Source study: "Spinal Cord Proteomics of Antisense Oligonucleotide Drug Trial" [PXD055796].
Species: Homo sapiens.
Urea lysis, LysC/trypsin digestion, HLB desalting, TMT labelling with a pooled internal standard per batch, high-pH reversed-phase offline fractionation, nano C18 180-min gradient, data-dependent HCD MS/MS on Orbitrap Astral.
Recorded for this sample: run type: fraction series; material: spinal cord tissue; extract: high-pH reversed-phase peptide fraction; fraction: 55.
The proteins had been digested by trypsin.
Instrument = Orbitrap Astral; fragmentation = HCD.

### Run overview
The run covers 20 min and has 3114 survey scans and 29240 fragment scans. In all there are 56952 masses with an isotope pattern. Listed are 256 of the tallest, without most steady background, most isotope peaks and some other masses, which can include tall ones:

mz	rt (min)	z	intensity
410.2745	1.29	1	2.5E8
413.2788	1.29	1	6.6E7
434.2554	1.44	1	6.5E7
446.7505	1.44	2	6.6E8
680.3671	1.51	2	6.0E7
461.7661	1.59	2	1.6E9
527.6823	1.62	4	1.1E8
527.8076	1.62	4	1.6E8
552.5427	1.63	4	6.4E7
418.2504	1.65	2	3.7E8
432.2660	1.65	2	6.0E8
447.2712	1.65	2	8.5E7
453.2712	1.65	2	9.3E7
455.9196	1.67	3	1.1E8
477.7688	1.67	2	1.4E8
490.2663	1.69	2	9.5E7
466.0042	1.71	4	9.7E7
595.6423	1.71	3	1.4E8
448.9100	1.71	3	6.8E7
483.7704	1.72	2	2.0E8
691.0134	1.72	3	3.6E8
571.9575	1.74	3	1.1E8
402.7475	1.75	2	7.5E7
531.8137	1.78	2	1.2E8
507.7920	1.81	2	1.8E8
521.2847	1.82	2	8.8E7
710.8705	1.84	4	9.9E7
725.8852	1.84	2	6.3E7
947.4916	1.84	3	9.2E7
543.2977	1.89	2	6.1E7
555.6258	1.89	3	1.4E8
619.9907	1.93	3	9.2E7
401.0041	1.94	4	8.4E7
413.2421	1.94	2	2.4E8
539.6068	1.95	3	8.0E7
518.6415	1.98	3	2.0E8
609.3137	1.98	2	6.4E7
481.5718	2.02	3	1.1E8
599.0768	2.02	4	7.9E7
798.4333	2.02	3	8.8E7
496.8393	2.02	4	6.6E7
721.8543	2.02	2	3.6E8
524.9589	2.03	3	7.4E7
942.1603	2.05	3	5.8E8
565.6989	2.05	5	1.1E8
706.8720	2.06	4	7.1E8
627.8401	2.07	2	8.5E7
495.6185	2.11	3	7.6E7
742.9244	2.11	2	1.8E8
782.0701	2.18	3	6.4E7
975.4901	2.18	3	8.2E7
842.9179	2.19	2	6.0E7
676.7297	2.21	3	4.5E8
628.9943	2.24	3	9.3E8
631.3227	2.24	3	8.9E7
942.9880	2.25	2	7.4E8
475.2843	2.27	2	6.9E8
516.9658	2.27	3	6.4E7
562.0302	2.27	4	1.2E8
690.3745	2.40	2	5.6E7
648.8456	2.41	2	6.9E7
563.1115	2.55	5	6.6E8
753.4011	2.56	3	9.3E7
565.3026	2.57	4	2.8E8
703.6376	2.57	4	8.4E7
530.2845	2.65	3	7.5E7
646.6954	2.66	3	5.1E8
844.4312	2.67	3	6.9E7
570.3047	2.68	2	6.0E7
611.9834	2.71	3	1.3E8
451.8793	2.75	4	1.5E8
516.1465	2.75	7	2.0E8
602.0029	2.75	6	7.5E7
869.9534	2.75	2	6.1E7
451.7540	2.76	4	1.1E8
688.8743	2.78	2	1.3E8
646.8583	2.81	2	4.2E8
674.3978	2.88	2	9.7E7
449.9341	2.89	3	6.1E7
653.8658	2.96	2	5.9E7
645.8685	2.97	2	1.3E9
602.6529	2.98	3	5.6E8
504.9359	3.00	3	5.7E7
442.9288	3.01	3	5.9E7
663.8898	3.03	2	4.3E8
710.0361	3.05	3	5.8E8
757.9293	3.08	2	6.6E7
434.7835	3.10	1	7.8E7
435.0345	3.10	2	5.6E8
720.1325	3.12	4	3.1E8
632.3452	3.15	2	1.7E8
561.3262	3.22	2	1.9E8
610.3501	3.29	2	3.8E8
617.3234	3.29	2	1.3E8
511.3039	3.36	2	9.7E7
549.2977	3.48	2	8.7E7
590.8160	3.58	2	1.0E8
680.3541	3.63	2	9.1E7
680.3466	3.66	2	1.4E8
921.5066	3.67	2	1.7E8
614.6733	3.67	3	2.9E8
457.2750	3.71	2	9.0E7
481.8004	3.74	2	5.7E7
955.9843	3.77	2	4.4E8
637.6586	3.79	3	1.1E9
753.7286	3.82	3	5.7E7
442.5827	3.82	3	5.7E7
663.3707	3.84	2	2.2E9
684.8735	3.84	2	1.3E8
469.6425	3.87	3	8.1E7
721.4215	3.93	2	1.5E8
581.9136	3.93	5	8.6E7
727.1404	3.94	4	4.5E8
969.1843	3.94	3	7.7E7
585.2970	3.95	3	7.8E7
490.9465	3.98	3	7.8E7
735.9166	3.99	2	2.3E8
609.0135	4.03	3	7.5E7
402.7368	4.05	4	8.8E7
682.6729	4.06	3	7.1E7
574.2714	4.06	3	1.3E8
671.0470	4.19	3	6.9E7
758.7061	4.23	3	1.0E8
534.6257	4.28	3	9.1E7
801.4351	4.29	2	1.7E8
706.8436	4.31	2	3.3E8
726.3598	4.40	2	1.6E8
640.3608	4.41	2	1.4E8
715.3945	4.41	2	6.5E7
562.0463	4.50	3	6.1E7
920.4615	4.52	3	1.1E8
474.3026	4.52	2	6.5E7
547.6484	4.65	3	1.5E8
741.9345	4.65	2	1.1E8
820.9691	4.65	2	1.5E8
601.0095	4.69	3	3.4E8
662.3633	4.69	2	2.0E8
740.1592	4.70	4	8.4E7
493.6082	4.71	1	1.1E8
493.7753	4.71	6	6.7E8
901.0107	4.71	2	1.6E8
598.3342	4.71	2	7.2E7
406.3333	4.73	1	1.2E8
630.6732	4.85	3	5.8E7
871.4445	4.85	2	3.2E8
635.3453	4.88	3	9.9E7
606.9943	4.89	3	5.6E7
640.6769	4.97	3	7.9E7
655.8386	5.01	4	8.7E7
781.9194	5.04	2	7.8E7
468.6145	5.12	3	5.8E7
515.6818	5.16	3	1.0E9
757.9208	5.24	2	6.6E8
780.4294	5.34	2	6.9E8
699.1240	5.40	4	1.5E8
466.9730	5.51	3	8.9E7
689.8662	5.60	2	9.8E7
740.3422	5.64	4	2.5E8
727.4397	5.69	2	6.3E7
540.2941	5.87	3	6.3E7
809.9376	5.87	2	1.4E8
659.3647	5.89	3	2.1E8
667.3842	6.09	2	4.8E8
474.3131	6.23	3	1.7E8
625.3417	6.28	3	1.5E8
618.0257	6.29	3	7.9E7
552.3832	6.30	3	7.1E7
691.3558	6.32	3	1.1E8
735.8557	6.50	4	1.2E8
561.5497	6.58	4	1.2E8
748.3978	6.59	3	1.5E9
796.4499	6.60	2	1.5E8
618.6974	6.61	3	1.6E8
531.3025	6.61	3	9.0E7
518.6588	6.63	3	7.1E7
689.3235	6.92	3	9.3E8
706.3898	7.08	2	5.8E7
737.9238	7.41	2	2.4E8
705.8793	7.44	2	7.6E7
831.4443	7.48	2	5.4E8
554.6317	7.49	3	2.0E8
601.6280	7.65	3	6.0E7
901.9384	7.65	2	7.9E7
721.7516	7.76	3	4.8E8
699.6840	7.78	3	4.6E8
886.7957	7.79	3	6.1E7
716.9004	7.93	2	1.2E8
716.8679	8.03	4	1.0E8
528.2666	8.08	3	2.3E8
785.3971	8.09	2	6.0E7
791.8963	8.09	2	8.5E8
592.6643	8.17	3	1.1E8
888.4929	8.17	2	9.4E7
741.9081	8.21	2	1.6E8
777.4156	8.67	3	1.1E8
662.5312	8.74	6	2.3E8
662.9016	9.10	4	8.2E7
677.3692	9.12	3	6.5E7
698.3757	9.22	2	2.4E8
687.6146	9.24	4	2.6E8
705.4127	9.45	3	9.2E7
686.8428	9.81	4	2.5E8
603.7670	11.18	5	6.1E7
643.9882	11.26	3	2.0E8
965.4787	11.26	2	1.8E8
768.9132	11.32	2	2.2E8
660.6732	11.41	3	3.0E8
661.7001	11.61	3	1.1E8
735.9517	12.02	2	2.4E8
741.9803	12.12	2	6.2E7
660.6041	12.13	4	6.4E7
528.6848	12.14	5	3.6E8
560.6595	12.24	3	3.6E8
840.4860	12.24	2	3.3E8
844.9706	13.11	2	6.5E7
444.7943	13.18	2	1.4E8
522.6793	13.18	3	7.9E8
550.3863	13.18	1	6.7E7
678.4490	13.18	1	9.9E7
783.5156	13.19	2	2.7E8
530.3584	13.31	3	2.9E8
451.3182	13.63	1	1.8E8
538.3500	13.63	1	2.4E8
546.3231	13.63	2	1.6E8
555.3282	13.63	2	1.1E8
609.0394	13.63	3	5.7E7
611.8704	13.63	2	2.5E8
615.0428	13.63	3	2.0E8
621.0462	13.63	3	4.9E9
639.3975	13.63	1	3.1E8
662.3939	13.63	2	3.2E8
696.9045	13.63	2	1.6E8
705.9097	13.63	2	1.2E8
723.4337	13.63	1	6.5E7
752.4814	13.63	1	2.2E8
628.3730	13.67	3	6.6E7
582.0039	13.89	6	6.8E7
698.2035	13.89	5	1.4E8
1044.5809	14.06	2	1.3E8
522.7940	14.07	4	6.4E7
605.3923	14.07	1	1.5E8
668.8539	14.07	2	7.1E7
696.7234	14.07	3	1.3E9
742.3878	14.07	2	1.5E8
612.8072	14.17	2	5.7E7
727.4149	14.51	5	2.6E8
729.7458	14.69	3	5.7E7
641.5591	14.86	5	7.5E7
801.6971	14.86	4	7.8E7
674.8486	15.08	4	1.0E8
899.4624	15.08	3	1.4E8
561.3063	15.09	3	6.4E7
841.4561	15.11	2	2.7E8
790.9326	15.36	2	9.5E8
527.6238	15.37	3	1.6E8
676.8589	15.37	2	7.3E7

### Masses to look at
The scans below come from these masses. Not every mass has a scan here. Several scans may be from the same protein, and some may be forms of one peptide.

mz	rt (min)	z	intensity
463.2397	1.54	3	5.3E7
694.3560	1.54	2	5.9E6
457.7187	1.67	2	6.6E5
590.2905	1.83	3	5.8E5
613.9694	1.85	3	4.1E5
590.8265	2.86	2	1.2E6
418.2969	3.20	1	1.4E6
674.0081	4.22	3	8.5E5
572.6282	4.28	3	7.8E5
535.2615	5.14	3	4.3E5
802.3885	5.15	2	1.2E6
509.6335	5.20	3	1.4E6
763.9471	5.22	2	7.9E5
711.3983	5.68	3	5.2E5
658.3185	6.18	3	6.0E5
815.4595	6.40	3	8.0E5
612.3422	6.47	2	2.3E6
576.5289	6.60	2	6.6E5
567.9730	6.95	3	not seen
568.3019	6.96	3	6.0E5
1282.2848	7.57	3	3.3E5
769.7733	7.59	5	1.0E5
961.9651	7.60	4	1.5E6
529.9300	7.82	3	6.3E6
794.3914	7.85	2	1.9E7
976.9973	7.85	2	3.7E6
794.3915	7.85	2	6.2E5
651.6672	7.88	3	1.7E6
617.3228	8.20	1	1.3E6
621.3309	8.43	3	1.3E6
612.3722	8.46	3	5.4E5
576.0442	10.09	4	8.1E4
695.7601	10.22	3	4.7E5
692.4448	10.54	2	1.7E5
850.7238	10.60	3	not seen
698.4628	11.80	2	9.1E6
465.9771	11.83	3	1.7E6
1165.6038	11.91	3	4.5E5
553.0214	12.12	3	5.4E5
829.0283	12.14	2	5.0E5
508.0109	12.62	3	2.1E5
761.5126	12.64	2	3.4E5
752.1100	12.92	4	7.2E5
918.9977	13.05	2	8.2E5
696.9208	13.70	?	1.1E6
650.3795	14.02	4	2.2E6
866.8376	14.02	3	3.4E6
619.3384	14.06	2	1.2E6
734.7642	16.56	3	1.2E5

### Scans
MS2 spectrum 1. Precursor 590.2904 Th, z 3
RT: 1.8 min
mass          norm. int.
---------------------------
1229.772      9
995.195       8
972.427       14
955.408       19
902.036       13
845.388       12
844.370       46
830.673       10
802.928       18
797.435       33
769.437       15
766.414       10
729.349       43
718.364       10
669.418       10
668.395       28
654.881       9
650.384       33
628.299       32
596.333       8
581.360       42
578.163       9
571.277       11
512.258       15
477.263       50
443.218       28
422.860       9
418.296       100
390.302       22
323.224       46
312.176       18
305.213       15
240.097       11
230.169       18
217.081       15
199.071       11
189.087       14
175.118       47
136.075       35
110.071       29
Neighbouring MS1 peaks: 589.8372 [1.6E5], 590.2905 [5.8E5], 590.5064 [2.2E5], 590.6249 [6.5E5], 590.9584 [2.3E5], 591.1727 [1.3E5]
Call: (tmtpro)-IYSEQDTGQMHR 0.99
Ions assigned: 418.296 = b(1); 175.118 = y(1); 844.370 = y(7); 729.349 = y(6); 581.360 = b(2); 136.075 = immonium Y; 797.435 = b(4); 650.384 = b(3)-H2O; 628.299 = y(5); 110.071 = immonium H; 443.218 = y(3); 668.395 = b(3); 390.302 = a(1); 955.408 = y(8)-NH3; 312.176 = y(2); 769.437 = a(4); 305.213 = whole tag; 217.081 = int SE; 972.427 = y(8); 189.087 = int SE-CO; 199.071 = int SE-H2O; 571.277 = y(4)

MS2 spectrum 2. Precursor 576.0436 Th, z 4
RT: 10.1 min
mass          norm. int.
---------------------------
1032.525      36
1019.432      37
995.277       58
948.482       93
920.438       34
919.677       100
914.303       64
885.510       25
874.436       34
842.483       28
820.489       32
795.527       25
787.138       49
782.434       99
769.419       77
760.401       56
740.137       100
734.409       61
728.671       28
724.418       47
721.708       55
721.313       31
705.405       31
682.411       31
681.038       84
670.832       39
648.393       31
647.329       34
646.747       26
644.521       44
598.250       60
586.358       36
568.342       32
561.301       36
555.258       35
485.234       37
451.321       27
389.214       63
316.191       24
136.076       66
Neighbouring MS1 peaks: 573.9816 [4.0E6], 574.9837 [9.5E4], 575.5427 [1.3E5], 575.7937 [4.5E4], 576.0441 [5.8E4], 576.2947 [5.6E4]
Call: (tmtpro)-ELTGYNADVIC(cam)LQEVDR at M+2 0.20; (tmtpro)-EGSTSSSLEPEPDTEK(tmtpro) 0.15
The fragments do not clearly separate these candidates.
Ions assigned, taking the likeliest candidate: 136.076 = immonium Y; 389.214 = y(3); 1032.525 = y(8); 648.393 = b(3); 705.405 = b(4)

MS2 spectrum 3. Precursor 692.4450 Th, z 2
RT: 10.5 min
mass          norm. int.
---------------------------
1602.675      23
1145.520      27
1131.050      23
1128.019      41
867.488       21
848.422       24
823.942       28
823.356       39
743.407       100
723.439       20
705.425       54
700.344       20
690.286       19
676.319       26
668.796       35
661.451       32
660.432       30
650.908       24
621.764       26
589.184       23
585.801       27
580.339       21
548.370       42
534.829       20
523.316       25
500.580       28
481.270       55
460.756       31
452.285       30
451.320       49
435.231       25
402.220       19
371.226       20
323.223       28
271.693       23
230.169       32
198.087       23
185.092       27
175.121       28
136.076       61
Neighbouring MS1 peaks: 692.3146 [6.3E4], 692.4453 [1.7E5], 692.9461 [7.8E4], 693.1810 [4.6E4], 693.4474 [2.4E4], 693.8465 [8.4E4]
Call: (tmtpro)-FAISLPK(tmtpro) 0.65
Ions assigned: 705.425 = b(4)-H2O; 451.320 = y(1); 548.370 = y(2); 661.451 = y(3); 452.285 = b(1); 523.316 = b(2); 723.439 = b(4)

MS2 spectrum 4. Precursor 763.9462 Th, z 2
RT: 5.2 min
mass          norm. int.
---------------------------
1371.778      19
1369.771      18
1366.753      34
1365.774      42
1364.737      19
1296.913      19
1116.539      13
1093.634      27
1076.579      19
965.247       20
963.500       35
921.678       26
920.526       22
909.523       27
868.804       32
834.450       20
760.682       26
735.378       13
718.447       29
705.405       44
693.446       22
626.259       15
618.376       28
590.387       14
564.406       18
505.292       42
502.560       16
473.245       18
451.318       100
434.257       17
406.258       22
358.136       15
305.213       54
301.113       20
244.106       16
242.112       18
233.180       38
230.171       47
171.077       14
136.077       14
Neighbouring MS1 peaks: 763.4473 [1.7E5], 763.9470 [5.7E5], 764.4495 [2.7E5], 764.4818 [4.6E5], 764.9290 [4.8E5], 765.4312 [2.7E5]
Call: (tmtpro)-EALSEEIK(tmtpro) 0.99
Ions assigned: 451.318 = y(1); 305.213 = whole tag; 705.405 = b(4); 505.292 = b(2); 963.500 = b(6); 618.376 = b(3); 1093.634 = y(7); 909.523 = y(5); 406.258 = a(1); 693.446 = y(3); 834.450 = b(5); 1076.579 = b(7); 564.406 = y(2); 434.257 = b(1); 590.387 = a(3)

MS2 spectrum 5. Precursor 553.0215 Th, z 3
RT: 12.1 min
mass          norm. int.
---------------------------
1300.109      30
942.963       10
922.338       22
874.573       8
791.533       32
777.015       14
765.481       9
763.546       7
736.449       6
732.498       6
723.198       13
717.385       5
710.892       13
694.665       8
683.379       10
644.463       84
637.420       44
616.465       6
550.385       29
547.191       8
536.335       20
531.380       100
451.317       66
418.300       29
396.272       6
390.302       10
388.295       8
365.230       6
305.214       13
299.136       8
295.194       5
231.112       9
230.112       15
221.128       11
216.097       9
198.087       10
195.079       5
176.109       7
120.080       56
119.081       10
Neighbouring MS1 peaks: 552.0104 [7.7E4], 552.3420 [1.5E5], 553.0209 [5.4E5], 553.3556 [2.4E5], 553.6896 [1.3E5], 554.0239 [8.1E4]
Call: (tmtpro)-LIIFTQSVK(tmtpro) 0.99
Ions assigned: 531.380 = b(2); 644.463 = b(3); 451.317 = y(1); 120.080 = immonium F; 637.420 = y(3); 791.533 = b(4); 550.385 = y(2); 418.300 = b(1); 230.112 = int TQ; 305.214 = whole tag; 390.302 = a(1); 198.087 = int QS-H2O; 216.097 = int QS; 765.481 = y(4); 874.573 = b(5)-H2O; 616.465 = a(3)

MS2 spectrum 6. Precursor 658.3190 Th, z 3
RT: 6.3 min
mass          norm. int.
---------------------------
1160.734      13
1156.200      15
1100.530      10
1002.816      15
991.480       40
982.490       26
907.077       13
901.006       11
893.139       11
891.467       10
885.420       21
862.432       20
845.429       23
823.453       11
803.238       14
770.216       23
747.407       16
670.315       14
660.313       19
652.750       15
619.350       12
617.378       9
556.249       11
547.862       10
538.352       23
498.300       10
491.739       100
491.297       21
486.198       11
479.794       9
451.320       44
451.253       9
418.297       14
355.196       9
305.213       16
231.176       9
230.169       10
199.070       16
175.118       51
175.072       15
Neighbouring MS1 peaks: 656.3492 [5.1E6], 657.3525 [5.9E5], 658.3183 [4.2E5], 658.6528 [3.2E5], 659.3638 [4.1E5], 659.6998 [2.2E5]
Call: (tmtpro)-WQQDEPPQSPWDR 0.99
Ions assigned: 491.739 = y(8)^2; 175.118 = y(1); 991.480 = b(5); 491.297 = b(1); 885.420 = y(7); 862.432 = b(4); 660.313 = y(5); 305.213 = whole tag; 747.407 = b(3); 619.350 = b(2); 556.249 = y(4)-NH3; 486.198 = int SPWD

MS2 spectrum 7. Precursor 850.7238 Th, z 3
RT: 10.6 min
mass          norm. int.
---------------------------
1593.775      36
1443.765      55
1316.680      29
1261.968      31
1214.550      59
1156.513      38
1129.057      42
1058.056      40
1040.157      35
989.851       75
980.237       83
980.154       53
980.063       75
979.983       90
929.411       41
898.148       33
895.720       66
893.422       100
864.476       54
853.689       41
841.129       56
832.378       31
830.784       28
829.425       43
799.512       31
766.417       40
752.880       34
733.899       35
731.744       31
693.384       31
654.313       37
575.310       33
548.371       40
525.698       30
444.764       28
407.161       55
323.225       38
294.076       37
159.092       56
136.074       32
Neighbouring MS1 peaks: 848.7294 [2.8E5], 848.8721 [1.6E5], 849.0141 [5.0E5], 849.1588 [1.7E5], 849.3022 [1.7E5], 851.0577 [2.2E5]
Call: (tmtpro)-QM(ox)SVPGIFNPHEIPEEMC(cam)D 0.30
Ions assigned: 829.425 = b(12)^2; 1129.057 = b(17)^2; 766.417 = b(4); 294.076 = y(2)

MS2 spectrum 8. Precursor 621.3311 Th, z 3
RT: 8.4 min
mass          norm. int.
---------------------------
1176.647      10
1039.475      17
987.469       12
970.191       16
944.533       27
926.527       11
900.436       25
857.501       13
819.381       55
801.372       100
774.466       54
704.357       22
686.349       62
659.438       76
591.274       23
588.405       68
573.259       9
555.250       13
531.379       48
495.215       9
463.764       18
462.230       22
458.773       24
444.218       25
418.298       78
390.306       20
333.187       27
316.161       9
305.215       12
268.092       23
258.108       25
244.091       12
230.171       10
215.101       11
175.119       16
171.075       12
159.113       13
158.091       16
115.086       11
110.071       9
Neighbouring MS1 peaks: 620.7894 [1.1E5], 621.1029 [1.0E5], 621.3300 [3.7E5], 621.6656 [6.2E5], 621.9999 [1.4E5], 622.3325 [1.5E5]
Call: (tmtpro)-ILGADTSVDLE(-h2o)ETGR 0.50; (tmtpro)-ILGADTS(-h2o)VDLEETGR 0.10; (tmtpro)-ILGADTSVD(-h2o)LEETGR 0.10; (tmtpro)-ILGADTSVDLEE(-h2o)TGR 0.05
Too few site-determining ions to place the modification firmly.
Ions assigned, taking the likeliest candidate: 801.372 = y(7); 418.298 = b(1); 659.438 = b(4); 588.405 = b(3); 686.349 = y(6); 774.466 = b(5); 531.379 = b(2); 944.533 = b(7)-H2O; 333.187 = y(3); 900.436 = y(8); 444.218 = y(4)-H2O; 462.230 = y(4); 390.306 = a(1); 175.119 = y(1); 158.091 = y(1)-NH3; 857.501 = b(6)-H2O; 555.250 = y(5)-H2O; 305.215 = whole tag; 987.469 = y(9); 244.091 = int GAD; 215.101 = int VD; 1176.647 = b(9); 573.259 = y(5); 316.161 = y(3)-NH3

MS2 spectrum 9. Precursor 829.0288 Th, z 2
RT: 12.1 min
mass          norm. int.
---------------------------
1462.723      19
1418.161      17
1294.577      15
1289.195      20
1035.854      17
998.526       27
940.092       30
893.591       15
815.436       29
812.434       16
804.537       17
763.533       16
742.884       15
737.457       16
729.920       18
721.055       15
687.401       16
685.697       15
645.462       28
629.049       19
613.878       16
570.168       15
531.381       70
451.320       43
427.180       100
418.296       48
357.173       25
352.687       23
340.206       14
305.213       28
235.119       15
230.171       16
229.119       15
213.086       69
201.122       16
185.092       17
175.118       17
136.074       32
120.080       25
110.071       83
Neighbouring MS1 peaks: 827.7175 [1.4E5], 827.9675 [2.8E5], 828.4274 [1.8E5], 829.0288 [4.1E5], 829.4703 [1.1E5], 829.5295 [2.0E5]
The same neutral mass as scan 5, in a different charge state and at about the same time. Shared peaks include scan 5's b(1), b(2) and y(1).
Call: (tmtpro)-LIIFTQSVK(tmtpro) 0.90
Ions assigned: 531.381 = b(2); 418.296 = b(1); 451.320 = y(1); 305.213 = whole tag; 120.080 = immonium F

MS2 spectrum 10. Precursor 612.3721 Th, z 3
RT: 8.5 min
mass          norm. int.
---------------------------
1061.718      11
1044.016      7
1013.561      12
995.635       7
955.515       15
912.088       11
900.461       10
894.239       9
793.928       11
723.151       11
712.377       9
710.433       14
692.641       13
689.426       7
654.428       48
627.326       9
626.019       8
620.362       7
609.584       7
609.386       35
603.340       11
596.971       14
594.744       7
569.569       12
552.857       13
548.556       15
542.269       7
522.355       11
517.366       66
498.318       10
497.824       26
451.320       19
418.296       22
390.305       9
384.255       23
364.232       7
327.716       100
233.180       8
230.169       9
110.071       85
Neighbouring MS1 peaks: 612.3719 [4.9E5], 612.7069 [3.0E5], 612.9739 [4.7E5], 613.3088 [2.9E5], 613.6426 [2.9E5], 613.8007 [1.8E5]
Call: (tmtpro)-IVHILNMTSAK(tmtpro) 0.99
Ions assigned: 327.716 = b(3)^2; 110.071 = immonium H; 517.366 = b(2); 654.428 = b(3); 609.386 = y(3); 497.824 = b(6)^2; 384.255 = b(4)^2; 418.296 = b(1); 451.320 = y(1); 955.515 = y(6); 710.433 = y(4); 522.355 = y(2); 390.305 = a(1); 364.232 = int HIL

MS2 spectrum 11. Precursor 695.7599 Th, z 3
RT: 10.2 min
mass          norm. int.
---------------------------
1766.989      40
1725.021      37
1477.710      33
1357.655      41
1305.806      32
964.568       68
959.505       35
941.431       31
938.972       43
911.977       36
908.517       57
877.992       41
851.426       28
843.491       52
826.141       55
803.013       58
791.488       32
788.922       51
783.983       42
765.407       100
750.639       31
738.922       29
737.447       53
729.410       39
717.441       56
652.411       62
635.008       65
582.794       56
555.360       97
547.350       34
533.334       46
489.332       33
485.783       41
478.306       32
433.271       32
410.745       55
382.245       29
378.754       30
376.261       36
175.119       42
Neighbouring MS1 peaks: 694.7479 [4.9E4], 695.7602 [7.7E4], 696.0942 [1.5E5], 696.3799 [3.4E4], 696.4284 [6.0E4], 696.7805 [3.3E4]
Call: (tmtpro)-TLAFTYK(tmtpro)PPGLLR 0.65
Ions assigned: 555.360 = y(5); 652.411 = y(6); 717.441 = b(7)^2; 737.447 = b(4); 783.983 = y(11)^2; 175.119 = y(1)

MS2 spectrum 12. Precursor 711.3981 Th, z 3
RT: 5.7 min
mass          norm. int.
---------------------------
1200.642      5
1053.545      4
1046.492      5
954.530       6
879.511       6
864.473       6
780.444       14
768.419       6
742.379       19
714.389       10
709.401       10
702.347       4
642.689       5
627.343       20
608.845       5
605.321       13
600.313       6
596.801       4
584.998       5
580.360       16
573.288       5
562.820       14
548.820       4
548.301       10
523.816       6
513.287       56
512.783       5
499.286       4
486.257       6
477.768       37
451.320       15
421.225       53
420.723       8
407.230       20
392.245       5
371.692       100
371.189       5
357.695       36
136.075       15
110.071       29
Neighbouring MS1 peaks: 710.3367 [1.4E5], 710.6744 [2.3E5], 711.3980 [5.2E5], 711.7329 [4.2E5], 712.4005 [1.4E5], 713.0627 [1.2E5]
Call: (tmtpro)-QDGHVLAVEVAEEK(tmtpro) 0.99
Ions assigned: 371.692 = b(4)^2; 513.287 = b(7)^2; 421.225 = b(5)^2; 477.768 = b(6)^2; 110.071 = immonium H; 627.343 = b(9)^2; 742.379 = b(4); 580.360 = y(2); 451.320 = y(1); 780.444 = y(4); 562.820 = b(8)^2; 605.321 = b(3); 548.301 = b(2); 709.401 = y(3); 954.530 = b(6); 879.511 = y(5)

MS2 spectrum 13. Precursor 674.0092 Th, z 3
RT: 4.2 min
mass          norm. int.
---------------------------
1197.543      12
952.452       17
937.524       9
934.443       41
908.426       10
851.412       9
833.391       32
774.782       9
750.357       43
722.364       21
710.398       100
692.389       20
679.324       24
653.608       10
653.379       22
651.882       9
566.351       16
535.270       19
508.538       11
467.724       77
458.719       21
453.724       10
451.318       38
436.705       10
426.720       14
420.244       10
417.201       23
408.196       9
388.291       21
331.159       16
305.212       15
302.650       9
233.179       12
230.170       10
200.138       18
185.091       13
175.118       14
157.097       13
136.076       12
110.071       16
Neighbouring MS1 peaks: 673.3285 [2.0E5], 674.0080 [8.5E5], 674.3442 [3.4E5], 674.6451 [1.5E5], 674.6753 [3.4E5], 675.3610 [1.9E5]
Call: (tmtpro)-DDSGATTMNIGSDK(tmtpro) 0.99
Ions assigned: 710.398 = y(4); 750.357 = b(5); 934.443 = b(7)-H2O; 451.318 = y(1); 833.391 = b(6)-H2O; 679.324 = b(4); 653.379 = y(3); 722.364 = a(5); 692.389 = y(4)-H2O; 535.270 = b(2); 952.452 = b(7); 331.159 = int GATT; 566.351 = y(2); 1197.543 = b(9); 420.244 = b(1); 851.412 = b(6); 937.524 = y(6)

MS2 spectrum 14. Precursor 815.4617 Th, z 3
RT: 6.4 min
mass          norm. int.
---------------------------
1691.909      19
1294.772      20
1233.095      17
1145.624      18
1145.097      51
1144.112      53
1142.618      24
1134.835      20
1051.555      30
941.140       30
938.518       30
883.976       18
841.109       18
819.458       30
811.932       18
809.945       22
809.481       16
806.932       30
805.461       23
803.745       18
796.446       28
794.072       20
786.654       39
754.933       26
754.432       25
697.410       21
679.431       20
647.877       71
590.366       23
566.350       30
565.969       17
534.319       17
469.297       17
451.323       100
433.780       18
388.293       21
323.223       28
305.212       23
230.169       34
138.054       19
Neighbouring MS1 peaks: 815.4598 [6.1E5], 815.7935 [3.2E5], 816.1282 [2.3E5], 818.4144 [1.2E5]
Call: (tmtpro)-K(tmtpro)EAELDVNEELDK(tmtpro) 0.99
Ions assigned: 451.323 = y(1); 647.877 = b(6)^2; 1051.555 = y(6); 566.350 = y(2); 754.933 = b(8)^2 isotope; 754.432 = b(8)^2; 590.366 = b(5)^2; 305.212 = whole tag; 809.945 = b(9)-H2O^2; 697.410 = b(7)^2; 679.431 = y(3); 1294.772 = b(6); 433.780 = b(2)^2; 469.297 = b(3)^2

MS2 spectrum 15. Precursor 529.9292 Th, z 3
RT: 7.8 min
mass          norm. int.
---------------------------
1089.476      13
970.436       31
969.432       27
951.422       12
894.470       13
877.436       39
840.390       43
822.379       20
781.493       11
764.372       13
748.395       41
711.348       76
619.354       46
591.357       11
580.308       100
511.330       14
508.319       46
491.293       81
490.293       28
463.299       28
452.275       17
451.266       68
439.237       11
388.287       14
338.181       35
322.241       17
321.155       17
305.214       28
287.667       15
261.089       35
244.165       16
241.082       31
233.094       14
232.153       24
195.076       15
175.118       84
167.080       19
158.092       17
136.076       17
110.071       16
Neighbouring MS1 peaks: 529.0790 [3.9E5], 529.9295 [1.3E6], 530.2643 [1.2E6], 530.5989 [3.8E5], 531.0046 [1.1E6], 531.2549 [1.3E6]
Call: (tmtpro)-WQEEMELYR 0.99
Ions assigned: 580.308 = y(4); 175.118 = y(1); 491.293 = b(1); 711.348 = y(5); 451.266 = y(3); 619.354 = b(2); 840.390 = y(6); 748.395 = b(3); 877.436 = b(4); 261.089 = int EM; 338.181 = y(2); 970.436 = y(7) isotope; 463.299 = a(1); 305.214 = whole tag; 969.432 = y(7); 822.379 = y(6)-H2O; 321.155 = y(2)-NH3; 136.076 = immonium Y; 158.092 = y(1)-NH3; 233.094 = int EM-CO; 951.422 = y(7)-H2O; 591.357 = a(2)

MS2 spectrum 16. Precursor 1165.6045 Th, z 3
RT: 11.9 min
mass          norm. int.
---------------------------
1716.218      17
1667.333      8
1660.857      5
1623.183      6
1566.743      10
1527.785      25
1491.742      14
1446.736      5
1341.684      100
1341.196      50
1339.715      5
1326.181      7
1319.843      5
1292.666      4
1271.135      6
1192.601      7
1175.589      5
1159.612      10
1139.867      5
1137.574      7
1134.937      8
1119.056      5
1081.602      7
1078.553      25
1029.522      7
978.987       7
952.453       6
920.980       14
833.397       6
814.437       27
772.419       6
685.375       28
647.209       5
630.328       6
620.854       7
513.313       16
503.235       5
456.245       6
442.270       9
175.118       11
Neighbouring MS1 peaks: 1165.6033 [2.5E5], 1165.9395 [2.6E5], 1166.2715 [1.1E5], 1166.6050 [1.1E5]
Call: (tmtpro)-HAVSDPSILDSLDLNEDEREVLINNINR 0.90
Ions assigned: 1341.196 = y(23)^2; 685.375 = y(11)^2; 814.437 = b(5); 1078.553 = y(18)^2; 513.313 = b(2); 920.980 = y(15)^2; 1491.742 = y(26)^2; 175.118 = y(1); 1159.612 = prec-H2O^3; 442.270 = b(1); 620.854 = y(10)^2; 1192.601 = y(20)^2; 456.245 = b(6)^2; 630.328 = y(5); 1119.056 = b(18)-H2O^2; 1660.857 = b(27)^2; 1339.715 = b(10); 1292.666 = y(22)^2

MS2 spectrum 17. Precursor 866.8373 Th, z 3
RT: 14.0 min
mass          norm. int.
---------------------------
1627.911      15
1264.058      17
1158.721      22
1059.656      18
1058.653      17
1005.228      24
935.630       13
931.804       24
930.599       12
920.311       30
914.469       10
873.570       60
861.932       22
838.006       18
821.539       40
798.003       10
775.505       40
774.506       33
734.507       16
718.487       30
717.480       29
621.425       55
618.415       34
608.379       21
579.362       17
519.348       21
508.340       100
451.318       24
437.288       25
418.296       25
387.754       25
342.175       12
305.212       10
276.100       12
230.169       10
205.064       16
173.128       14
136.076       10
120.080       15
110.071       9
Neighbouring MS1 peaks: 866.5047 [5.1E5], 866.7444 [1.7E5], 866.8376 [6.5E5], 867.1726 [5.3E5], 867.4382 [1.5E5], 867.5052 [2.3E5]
Call: (tmtpro)-ITVVGVGQVGM(ox)AC(cam)AISILGK(tmtpro) at M+1 0.90
Ions assigned: 508.340 = y(2); 873.570 = b(6); 621.425 = y(3); 821.539 = y(5); 775.505 = b(5) isotope; 618.415 = b(3); 774.506 = b(5); 718.487 = b(4) isotope; 717.480 = b(4); 418.296 = b(1); 451.318 = y(1); 519.348 = b(2); 1059.656 = b(8) isotope; 1058.653 = b(8); 205.064 = int GM(ox); 734.507 = y(4); 930.599 = b(7); 342.175 = int GVGQ; 276.100 = int GM(ox)A; 305.212 = whole tag

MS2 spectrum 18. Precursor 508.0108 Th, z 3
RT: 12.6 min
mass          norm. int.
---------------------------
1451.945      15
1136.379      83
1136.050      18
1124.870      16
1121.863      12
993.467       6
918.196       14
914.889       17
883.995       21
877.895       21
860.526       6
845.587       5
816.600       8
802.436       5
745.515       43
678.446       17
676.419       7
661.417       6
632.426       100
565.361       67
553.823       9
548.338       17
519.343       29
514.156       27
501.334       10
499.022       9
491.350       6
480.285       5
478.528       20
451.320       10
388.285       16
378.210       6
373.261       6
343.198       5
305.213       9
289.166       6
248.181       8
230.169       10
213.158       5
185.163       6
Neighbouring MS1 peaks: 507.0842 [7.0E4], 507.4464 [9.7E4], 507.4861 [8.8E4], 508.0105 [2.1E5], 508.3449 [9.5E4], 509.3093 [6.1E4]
Call: (tmtpro)-TLLLVLNK(tmtpro) 0.99
Ions assigned: 632.426 = b(3); 565.361 = y(2); 745.515 = b(4); 519.343 = b(2); 678.446 = y(3); 548.338 = y(2)-NH3; 451.320 = y(1); 501.334 = b(2)-H2O; 305.213 = whole tag; 661.417 = y(3)-NH3; 491.350 = a(2); 185.163 = int LV-CO; 213.158 = int LV

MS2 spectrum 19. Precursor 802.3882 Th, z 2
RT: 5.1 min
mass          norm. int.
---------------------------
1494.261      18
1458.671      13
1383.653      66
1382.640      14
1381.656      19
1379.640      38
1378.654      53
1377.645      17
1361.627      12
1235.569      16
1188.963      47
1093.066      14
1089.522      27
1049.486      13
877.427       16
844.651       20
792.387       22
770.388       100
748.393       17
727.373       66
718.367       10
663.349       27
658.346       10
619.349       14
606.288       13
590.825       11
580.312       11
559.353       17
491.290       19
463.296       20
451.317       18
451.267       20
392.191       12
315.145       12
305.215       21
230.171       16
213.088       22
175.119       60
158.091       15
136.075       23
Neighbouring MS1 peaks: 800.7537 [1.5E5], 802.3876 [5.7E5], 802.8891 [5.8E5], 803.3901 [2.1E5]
Compared with scan 15, the neutral mass is about 16.00 Da heavier. The peaks in common include scan 15's b(1), b(2), b(3), b(4), y(1), y(3) and y(4).
Call: (tmtpro)-WQEEM(ox)ELYR 0.99
Ions assigned: 770.388 = prec-CH4SO^2; 175.119 = y(1); 1089.522 = b(6)-CH4SO; 663.349 = y(5)-CH4SO; 136.075 = immonium Y; 792.387 = y(6)-CH4SO; 305.215 = whole tag; 463.296 = a(1); 451.267 = y(3); 491.290 = b(1); 748.393 = b(3); 877.427 = b(4); 158.091 = y(1)-NH3; 619.349 = b(2); 1049.486 = y(8)-CH4SO; 580.312 = y(4)

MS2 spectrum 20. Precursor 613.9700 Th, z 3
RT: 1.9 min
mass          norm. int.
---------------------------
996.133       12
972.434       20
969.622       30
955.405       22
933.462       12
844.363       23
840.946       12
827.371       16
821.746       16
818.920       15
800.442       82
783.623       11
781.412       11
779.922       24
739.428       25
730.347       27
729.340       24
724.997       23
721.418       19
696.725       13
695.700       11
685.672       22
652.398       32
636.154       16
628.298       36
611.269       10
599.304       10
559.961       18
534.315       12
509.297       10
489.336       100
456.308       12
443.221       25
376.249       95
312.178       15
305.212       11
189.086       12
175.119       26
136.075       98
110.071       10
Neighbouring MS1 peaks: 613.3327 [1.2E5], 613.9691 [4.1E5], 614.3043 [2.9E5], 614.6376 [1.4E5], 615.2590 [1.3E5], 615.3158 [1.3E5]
Relative to scan 1, this peptide measures about 71.04 Da heavier. The two peak together, so the shorter may have broken off the longer in the ion source. Shared peaks include that scan's y(1), y(2), y(3), y(5), y(6), y(7) and y(8). Shifted by that mass: that scan's b(1) to 489.336 (b(2) here), b(2) to 652.398 (b(3) here), b(3) to 739.428 (b(4) here).
Call: (tmtpro)-AIYSEQDTGQMHR 0.99
Ions assigned: 489.336 = b(2); 136.075 = immonium Y; 376.249 = b(1); 628.298 = y(5); 652.398 = b(3); 175.119 = y(1); 443.221 = y(3); 739.428 = b(4); 729.340 = y(6); 844.363 = y(7); 955.405 = y(8)-NH3; 972.434 = y(8); 721.418 = b(4)-H2O; 312.178 = y(2); 305.212 = whole tag; 611.269 = y(5)-NH3; 110.071 = immonium H

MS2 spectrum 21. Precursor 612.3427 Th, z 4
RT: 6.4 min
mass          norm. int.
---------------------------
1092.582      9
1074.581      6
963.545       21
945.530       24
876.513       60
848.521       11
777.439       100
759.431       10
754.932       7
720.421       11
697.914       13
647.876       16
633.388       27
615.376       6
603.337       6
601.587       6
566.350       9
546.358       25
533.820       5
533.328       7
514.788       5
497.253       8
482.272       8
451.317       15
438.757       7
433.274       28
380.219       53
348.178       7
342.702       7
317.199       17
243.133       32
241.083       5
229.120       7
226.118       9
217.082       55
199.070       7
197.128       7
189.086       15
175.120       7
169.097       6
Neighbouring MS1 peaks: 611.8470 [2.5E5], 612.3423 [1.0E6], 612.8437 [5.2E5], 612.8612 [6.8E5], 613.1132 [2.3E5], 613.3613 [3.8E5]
Call: (tmtpro)-K(tmtpro)EAELDVN(deam)EELDK(tmtpro) at M+1 0.40
Ions assigned: 647.876 = b(6)^2; 451.317 = y(1); 566.350 = y(2); 533.820 = b(4)^2

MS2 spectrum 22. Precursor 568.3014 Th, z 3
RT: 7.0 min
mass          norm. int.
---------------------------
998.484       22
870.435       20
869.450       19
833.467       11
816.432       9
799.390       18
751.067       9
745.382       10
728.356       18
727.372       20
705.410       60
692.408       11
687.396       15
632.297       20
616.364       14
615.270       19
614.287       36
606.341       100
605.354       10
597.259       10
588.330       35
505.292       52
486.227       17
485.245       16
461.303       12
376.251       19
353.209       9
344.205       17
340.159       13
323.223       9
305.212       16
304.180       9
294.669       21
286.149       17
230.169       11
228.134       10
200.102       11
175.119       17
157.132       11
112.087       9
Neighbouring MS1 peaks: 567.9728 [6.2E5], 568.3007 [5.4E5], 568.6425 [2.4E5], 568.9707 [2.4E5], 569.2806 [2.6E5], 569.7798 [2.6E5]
Call: not identified

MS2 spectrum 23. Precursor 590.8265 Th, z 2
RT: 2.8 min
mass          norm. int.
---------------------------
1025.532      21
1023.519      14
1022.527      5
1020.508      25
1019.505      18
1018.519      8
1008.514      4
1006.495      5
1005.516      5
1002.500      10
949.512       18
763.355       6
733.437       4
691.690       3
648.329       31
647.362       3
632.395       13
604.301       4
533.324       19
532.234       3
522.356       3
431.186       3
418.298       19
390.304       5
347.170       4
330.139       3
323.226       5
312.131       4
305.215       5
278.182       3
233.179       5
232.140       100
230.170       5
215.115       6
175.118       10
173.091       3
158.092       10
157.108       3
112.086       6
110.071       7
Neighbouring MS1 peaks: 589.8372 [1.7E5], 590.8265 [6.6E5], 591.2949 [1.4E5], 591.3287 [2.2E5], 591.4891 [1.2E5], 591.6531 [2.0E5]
Call: (tmtpro)-IDVTTDGR 0.99
Ions assigned: 232.140 = y(2); 648.329 = y(6); 418.298 = b(1); 533.324 = b(2); 949.512 = b(6); 632.395 = b(3); 175.118 = y(1); 158.092 = y(1)-NH3; 112.086 = immonium R-NH3; 763.355 = y(7); 215.115 = y(2)-NH3; 305.215 = whole tag; 390.304 = a(1); 733.437 = b(4); 347.170 = y(3); 431.186 = y(4)-NH3; 532.234 = y(5)-NH3; 330.139 = y(3)-NH3; 157.108 = y(1)-H2O

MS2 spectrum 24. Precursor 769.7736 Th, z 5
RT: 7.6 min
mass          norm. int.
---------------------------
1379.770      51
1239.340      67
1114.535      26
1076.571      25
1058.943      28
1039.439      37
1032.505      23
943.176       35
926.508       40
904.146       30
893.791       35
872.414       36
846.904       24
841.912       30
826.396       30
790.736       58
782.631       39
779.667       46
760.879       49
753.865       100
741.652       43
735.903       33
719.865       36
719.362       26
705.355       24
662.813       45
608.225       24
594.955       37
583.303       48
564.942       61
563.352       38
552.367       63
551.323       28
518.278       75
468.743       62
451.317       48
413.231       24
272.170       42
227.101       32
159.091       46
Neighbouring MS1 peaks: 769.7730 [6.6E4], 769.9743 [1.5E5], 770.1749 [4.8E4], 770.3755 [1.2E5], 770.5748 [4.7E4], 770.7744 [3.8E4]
Call: (tmtpro)-EHEHVVEC(cam)ISWAPESSYSSISEATGSETK(tmtpro) 0.90
Ions assigned: 753.865 = b(10)-H2O^2; 518.278 = b(6)^2; 552.367 = y(2); 468.743 = b(5)^2; 451.317 = y(1); 159.091 = immonium W; 662.813 = b(8)^2; 926.508 = y(6); 719.865 = b(9)^2 isotope; 719.362 = b(9)^2; 846.904 = b(11)-H2O^2; 413.231 = y(5)^2; 1032.505 = y(17)^2

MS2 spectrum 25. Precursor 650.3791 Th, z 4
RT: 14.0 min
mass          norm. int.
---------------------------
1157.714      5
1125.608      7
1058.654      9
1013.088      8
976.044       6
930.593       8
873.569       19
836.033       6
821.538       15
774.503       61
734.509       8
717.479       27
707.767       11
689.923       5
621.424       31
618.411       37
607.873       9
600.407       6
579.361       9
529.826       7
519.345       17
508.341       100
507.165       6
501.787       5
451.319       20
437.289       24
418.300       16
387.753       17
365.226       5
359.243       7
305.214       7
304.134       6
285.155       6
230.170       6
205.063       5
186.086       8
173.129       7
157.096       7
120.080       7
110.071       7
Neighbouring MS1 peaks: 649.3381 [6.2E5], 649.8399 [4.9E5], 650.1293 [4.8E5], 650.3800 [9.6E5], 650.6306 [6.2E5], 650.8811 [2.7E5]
Call: (tmtpro)-ITVVGVGQVGM(ox)AC(cam)AISILGK(tmtpro) at M+1 0.90
Ions assigned: 508.341 = y(2); 774.503 = b(5); 618.411 = b(3); 621.424 = y(3); 717.479 = b(4); 451.319 = y(1); 873.569 = b(6); 519.345 = b(2); 418.300 = b(1); 821.538 = y(5); 1058.654 = b(8); 186.086 = int GQ; 734.509 = y(4); 930.593 = b(7); 305.214 = whole tag; 359.243 = y(4)-NH3^2; 157.096 = int VG; 600.407 = b(3)-H2O; 285.155 = int VGQ; 304.134 = int VGM(ox); 1157.714 = b(9); 205.063 = int GM(ox)

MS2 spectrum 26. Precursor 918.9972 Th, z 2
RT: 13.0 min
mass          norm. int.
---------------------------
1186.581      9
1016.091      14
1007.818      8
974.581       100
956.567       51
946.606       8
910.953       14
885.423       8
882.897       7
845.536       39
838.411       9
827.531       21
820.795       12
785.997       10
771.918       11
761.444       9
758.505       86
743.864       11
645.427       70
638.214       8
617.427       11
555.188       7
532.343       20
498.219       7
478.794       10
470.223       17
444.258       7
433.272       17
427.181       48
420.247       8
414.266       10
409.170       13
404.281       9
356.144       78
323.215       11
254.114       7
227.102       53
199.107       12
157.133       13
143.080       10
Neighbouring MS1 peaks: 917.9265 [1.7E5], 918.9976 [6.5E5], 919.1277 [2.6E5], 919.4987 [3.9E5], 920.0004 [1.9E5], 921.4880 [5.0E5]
Call: (tmtpro)-QVLLSEPEEAAALY 0.80
Ions assigned: 974.581 = b(6); 758.505 = b(4); 356.144 = int EPE; 645.427 = b(3); 227.102 = int EP; 956.567 = b(6)-H2O; 427.181 = int PEEA; 845.536 = b(5); 827.531 = b(5)-H2O; 532.343 = b(2); 433.272 = b(1); 199.107 = int EP-CO; 617.427 = a(3); 143.080 = int AA; 498.219 = int PEEAA

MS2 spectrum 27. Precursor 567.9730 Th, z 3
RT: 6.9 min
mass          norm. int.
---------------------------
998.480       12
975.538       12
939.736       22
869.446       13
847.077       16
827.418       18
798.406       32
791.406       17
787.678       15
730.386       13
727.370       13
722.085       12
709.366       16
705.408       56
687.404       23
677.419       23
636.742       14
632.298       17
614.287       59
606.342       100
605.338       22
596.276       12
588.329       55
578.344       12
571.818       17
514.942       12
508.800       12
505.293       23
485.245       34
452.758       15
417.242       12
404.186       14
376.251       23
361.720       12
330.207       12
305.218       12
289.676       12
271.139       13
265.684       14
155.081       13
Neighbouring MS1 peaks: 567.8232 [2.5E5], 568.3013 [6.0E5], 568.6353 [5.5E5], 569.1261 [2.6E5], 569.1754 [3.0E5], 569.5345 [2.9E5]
Call: (tmtpro)-AETVQAALEE(-h2o)AQR 0.75; (tmtpro)-AETVQAALE(-h2o)EAQR 0.10
Too few site-determining ions to place the modification firmly.
Ions assigned, taking the likeliest candidate: 606.342 = b(3); 614.287 = y(5); 705.408 = b(4); 588.329 = b(3)-H2O; 485.245 = y(4); 798.406 = y(7); 376.251 = b(1); 505.293 = b(2); 687.404 = b(4)-H2O; 709.366 = y(6)-H2O; 271.139 = int QAA; 727.370 = y(6); 869.446 = y(8); 975.538 = b(7); 596.276 = y(5)-H2O; 578.344 = a(3)

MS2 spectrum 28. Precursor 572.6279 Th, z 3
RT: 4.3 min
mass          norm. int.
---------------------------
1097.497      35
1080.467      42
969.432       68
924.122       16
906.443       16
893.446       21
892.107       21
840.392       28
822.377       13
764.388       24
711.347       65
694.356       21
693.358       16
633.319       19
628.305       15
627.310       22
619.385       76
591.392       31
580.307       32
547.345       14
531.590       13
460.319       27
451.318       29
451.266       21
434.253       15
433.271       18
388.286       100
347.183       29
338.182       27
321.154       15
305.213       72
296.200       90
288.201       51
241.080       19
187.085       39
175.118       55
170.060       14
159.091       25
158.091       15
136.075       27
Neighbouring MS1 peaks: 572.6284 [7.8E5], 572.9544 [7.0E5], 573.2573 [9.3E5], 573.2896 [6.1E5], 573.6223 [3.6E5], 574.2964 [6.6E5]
Relative to scan 15, this peptide measures about 128.10 Da heavier. The peaks in common include that scan's y(1), y(2), y(3), y(4), y(5), y(6) and y(7). Moved by the same mass: that scan's b(1) to 619.385 (b(2) here).
Call: K(tmtpro)WQEEMELYR 0.75; (tmtpro)-KWQEEMELYR 0.20
Too few site-determining ions to place the modification firmly.
Ions assigned, taking the likeliest candidate: 619.385 = b(2); 305.213 = whole tag; 969.432 = y(7); 711.347 = y(5); 175.118 = y(1); 1080.467 = y(8)-NH3; 1097.497 = y(8); 580.307 = y(4); 591.392 = a(2); 840.392 = y(6); 136.075 = immonium Y; 338.182 = y(2); 159.091 = immonium W; 451.266 = y(3); 158.091 = y(1)-NH3; 321.154 = y(2)-NH3; 822.377 = y(6)-H2O

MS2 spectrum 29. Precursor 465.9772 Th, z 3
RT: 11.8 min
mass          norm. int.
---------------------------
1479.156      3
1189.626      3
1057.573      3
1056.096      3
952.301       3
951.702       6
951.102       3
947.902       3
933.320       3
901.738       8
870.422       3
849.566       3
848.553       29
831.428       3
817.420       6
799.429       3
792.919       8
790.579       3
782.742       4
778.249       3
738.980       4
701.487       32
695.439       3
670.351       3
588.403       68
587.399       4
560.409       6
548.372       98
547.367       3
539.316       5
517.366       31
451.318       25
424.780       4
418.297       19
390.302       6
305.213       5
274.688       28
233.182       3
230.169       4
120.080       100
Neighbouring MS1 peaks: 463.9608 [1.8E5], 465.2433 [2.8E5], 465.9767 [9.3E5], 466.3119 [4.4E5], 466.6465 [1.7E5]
Call: (tmtpro)-IVALFPK(tmtpro) 0.99
Ions assigned: 120.080 = immonium F; 548.372 = y(2); 588.403 = b(3); 701.487 = b(4); 517.366 = b(2); 848.553 = b(5); 274.688 = y(2)^2; 451.318 = y(1); 418.297 = b(1); 560.409 = a(3); 390.302 = a(1); 305.213 = whole tag; 695.439 = y(3)

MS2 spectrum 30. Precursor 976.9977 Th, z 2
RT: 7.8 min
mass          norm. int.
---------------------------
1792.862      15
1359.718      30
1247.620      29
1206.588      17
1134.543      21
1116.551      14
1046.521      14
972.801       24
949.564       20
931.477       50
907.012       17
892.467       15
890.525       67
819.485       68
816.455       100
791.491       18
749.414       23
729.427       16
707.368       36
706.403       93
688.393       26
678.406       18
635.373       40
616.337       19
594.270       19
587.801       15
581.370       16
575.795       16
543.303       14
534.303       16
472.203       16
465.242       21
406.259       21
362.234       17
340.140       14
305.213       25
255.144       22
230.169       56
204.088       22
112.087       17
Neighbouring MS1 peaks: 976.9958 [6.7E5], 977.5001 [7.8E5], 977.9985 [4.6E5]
Call: (tmtpro)-C(cam)ELLSDDSLAVSSPR 0.99
Ions assigned: 816.455 = y(8); 931.477 = y(9); 707.368 = b(3); 1359.718 = y(13); 305.213 = whole tag; 255.144 = y(2)-NH3; 465.242 = b(1); 616.337 = y(6); 112.087 = immonium R-NH3; 729.427 = y(7); 1046.521 = y(10)

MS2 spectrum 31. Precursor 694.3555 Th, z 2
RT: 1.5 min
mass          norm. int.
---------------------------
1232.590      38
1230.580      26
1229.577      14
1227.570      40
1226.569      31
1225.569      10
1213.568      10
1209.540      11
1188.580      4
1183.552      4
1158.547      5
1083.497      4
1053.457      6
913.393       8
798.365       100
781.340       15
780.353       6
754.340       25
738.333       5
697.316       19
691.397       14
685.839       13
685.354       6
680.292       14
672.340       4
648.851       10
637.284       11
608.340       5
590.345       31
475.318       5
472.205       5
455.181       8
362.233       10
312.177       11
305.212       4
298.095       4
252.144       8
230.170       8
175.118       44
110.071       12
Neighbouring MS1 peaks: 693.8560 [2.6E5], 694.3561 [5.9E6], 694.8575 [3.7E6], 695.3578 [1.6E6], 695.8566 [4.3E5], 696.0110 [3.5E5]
Call: (tmtpro)-GIDTPQC(cam)HR 0.99
Ions assigned: 798.365 = y(6); 175.118 = y(1); 590.345 = b(3); 697.316 = y(5); 781.340 = y(6)-NH3; 680.292 = y(5)-NH3; 691.397 = b(4); 685.839 = prec-NH3^2; 110.071 = immonium H; 312.177 = y(2); 362.233 = b(1); 913.393 = y(7); 455.181 = y(3)-NH3; 780.353 = y(6)-H2O; 685.354 = prec-H2O^2; 475.318 = b(2); 472.205 = y(3); 305.212 = whole tag; 298.095 = int C(cam)H

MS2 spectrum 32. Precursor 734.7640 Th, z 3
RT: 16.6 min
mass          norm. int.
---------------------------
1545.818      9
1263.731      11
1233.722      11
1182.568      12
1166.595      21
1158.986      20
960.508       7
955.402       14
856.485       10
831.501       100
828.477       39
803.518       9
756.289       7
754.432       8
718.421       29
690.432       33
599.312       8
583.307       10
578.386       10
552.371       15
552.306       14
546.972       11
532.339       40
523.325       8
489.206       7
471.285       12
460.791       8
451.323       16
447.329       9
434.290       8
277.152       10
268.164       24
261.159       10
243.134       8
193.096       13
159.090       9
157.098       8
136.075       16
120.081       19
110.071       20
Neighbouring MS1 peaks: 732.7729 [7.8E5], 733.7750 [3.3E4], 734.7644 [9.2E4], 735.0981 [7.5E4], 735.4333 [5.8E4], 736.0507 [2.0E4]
Call: (tmtpro)-LNWIPLGYIFETK(tmtpro) 0.99
Ions assigned: 831.501 = b(4); 532.339 = b(2); 828.477 = y(4); 690.432 = a(3); 718.421 = b(3); 268.164 = int PLG; 120.081 = immonium F; 136.075 = immonium Y; 451.323 = y(1); 552.371 = y(2); 471.285 = y(5)^2; 261.159 = int IF; 277.152 = int YI; 159.090 = immonium W; 434.290 = y(1)-NH3

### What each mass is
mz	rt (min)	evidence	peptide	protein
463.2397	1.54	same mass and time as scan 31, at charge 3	(tmtpro)-GIDTPQC(cam)HR	LAMB2
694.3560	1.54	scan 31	(tmtpro)-GIDTPQC(cam)HR	LAMB2
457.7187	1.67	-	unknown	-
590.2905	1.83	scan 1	(tmtpro)-IYSEQDTGQMHR	PC
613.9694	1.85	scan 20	(tmtpro)-AIYSEQDTGQMHR	PC
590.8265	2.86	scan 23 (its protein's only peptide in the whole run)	(tmtpro)-IDVTTDGR	TRNT1 (rests on one peptide)
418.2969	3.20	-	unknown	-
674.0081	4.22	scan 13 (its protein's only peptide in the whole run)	(tmtpro)-DDSGATTMNIGSDK(tmtpro)	CCDC43 (rests on one peptide)
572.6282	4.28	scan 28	K(tmtpro)WQEEMELYR (site uncertain)	APOA1
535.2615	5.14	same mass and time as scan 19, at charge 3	(tmtpro)-WQEEM(ox)ELYR	APOA1
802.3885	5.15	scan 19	(tmtpro)-WQEEM(ox)ELYR	APOA1
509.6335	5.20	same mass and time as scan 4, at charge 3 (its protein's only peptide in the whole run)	(tmtpro)-EALSEEIK(tmtpro)	GUK1 (rests on one peptide)
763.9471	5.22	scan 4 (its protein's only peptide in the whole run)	(tmtpro)-EALSEEIK(tmtpro)	GUK1 (rests on one peptide)
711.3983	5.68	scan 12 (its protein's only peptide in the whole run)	(tmtpro)-QDGHVLAVEVAEEK(tmtpro)	CLMN (rests on one peptide)
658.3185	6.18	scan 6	(tmtpro)-WQQDEPPQSPWDR	APOA1
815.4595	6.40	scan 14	(tmtpro)-K(tmtpro)EAELDVNEELDK(tmtpro)	PAFAH1B1
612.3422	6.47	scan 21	(tmtpro)-K(tmtpro)EAELDVN(deam)EELDK(tmtpro) at M+1 (only a guess)	PAFAH1B1, if the peptide is right
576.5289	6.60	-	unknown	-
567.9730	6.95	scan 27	(tmtpro)-AETVQAALEE(-h2o)AQR (site uncertain)	LAMB2
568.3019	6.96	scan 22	unknown	-
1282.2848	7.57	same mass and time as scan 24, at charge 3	(tmtpro)-EHEHVVEC(cam)ISWAPESSYSSISEATGSETK(tmtpro)	PAFAH1B1
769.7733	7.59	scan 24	(tmtpro)-EHEHVVEC(cam)ISWAPESSYSSISEATGSETK(tmtpro)	PAFAH1B1
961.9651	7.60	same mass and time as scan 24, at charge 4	(tmtpro)-EHEHVVEC(cam)ISWAPESSYSSISEATGSETK(tmtpro)	PAFAH1B1
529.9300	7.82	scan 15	(tmtpro)-WQEEMELYR	APOA1
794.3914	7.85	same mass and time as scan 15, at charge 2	(tmtpro)-WQEEMELYR	APOA1
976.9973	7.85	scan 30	(tmtpro)-C(cam)ELLSDDSLAVSSPR	APEH
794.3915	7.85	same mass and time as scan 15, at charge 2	(tmtpro)-WQEEMELYR	APOA1
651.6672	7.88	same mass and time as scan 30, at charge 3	(tmtpro)-C(cam)ELLSDDSLAVSSPR	APEH
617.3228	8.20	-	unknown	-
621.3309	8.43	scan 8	(tmtpro)-ILGADTSVDLE(-h2o)ETGR (site uncertain)	ATP5F1A
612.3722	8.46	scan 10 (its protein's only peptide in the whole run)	(tmtpro)-IVHILNMTSAK(tmtpro)	CHUK (rests on one peptide)
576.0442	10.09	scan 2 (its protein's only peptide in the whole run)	(tmtpro)-ELTGYNADVIC(cam)LQEVDR at M+2 (only a guess)	PDE12, if the peptide is right (rests on one peptide)
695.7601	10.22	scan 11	(tmtpro)-TLAFTYK(tmtpro)PPGLLR (uncertain)	CARNS1, if the peptide is right
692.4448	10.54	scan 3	(tmtpro)-FAISLPK(tmtpro) (uncertain)	PRX, if the peptide is right
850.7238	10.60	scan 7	(tmtpro)-QM(ox)SVPGIFNPHEIPEEMC(cam)D (only a guess)	XPO1, if the peptide is right
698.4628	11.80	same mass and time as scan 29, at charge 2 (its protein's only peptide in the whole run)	(tmtpro)-IVALFPK(tmtpro)	PYGL (rests on one peptide)
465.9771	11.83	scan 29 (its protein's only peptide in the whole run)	(tmtpro)-IVALFPK(tmtpro)	PYGL (rests on one peptide)
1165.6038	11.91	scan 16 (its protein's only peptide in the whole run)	(tmtpro)-HAVSDPSILDSLDLNEDEREVLINNINR	EIF2S1 (rests on one peptide)
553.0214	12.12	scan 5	(tmtpro)-LIIFTQSVK(tmtpro)	SACS
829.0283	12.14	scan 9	(tmtpro)-LIIFTQSVK(tmtpro)	SACS
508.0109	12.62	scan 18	(tmtpro)-TLLLVLNK(tmtpro)	SACS (or a close relative)
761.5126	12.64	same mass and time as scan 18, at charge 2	(tmtpro)-TLLLVLNK(tmtpro)	SACS (or a close relative)
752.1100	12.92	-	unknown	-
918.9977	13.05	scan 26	(tmtpro)-QVLLSEPEEAAALY (uncertain)	APEH, if the peptide is right
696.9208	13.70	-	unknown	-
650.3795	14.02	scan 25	(tmtpro)-ITVVGVGQVGM(ox)AC(cam)AISILGK(tmtpro) at M+1	LDHB
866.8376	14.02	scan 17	(tmtpro)-ITVVGVGQVGM(ox)AC(cam)AISILGK(tmtpro) at M+1	LDHB
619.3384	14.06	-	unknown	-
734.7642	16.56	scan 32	(tmtpro)-LNWIPLGYIFETK(tmtpro)	XPO1

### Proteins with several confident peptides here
- Scans 1 and 20: 2 peptides of Pyruvate carboxylase, mitochondrial (PC, P11498). These scans cover residues 65-77 of its 1178 residues.
- Scans 5, 9 and 18: 2 peptides of Sacsin (SACS, Q9NZJ4). These scans cover residues 1130-1137 and 1683-1691 of its 4579 residues. 1 of the peptides could also come from a close relative.
- Scans 6, 15, 19 and 28: 3 peptides of Apolipoprotein A-I (APOA1, P02647). These scans cover residues 22-34 and 131-140 of its 267 residues.
- Scans 14 and 24: 2 peptides of Platelet-activating factor acetylhydrolase IB subunit beta (PAFAH1B1, P43034). These scans cover residues 33-45 and 274-302 of its 410 residues. Scan 21 may belong here too.
- Scans 27 and 31: 2 peptides of Laminin subunit beta-2 (LAMB2, P55268). These scans cover residues 1149-1157 and 1604-1616 of its 1798 residues.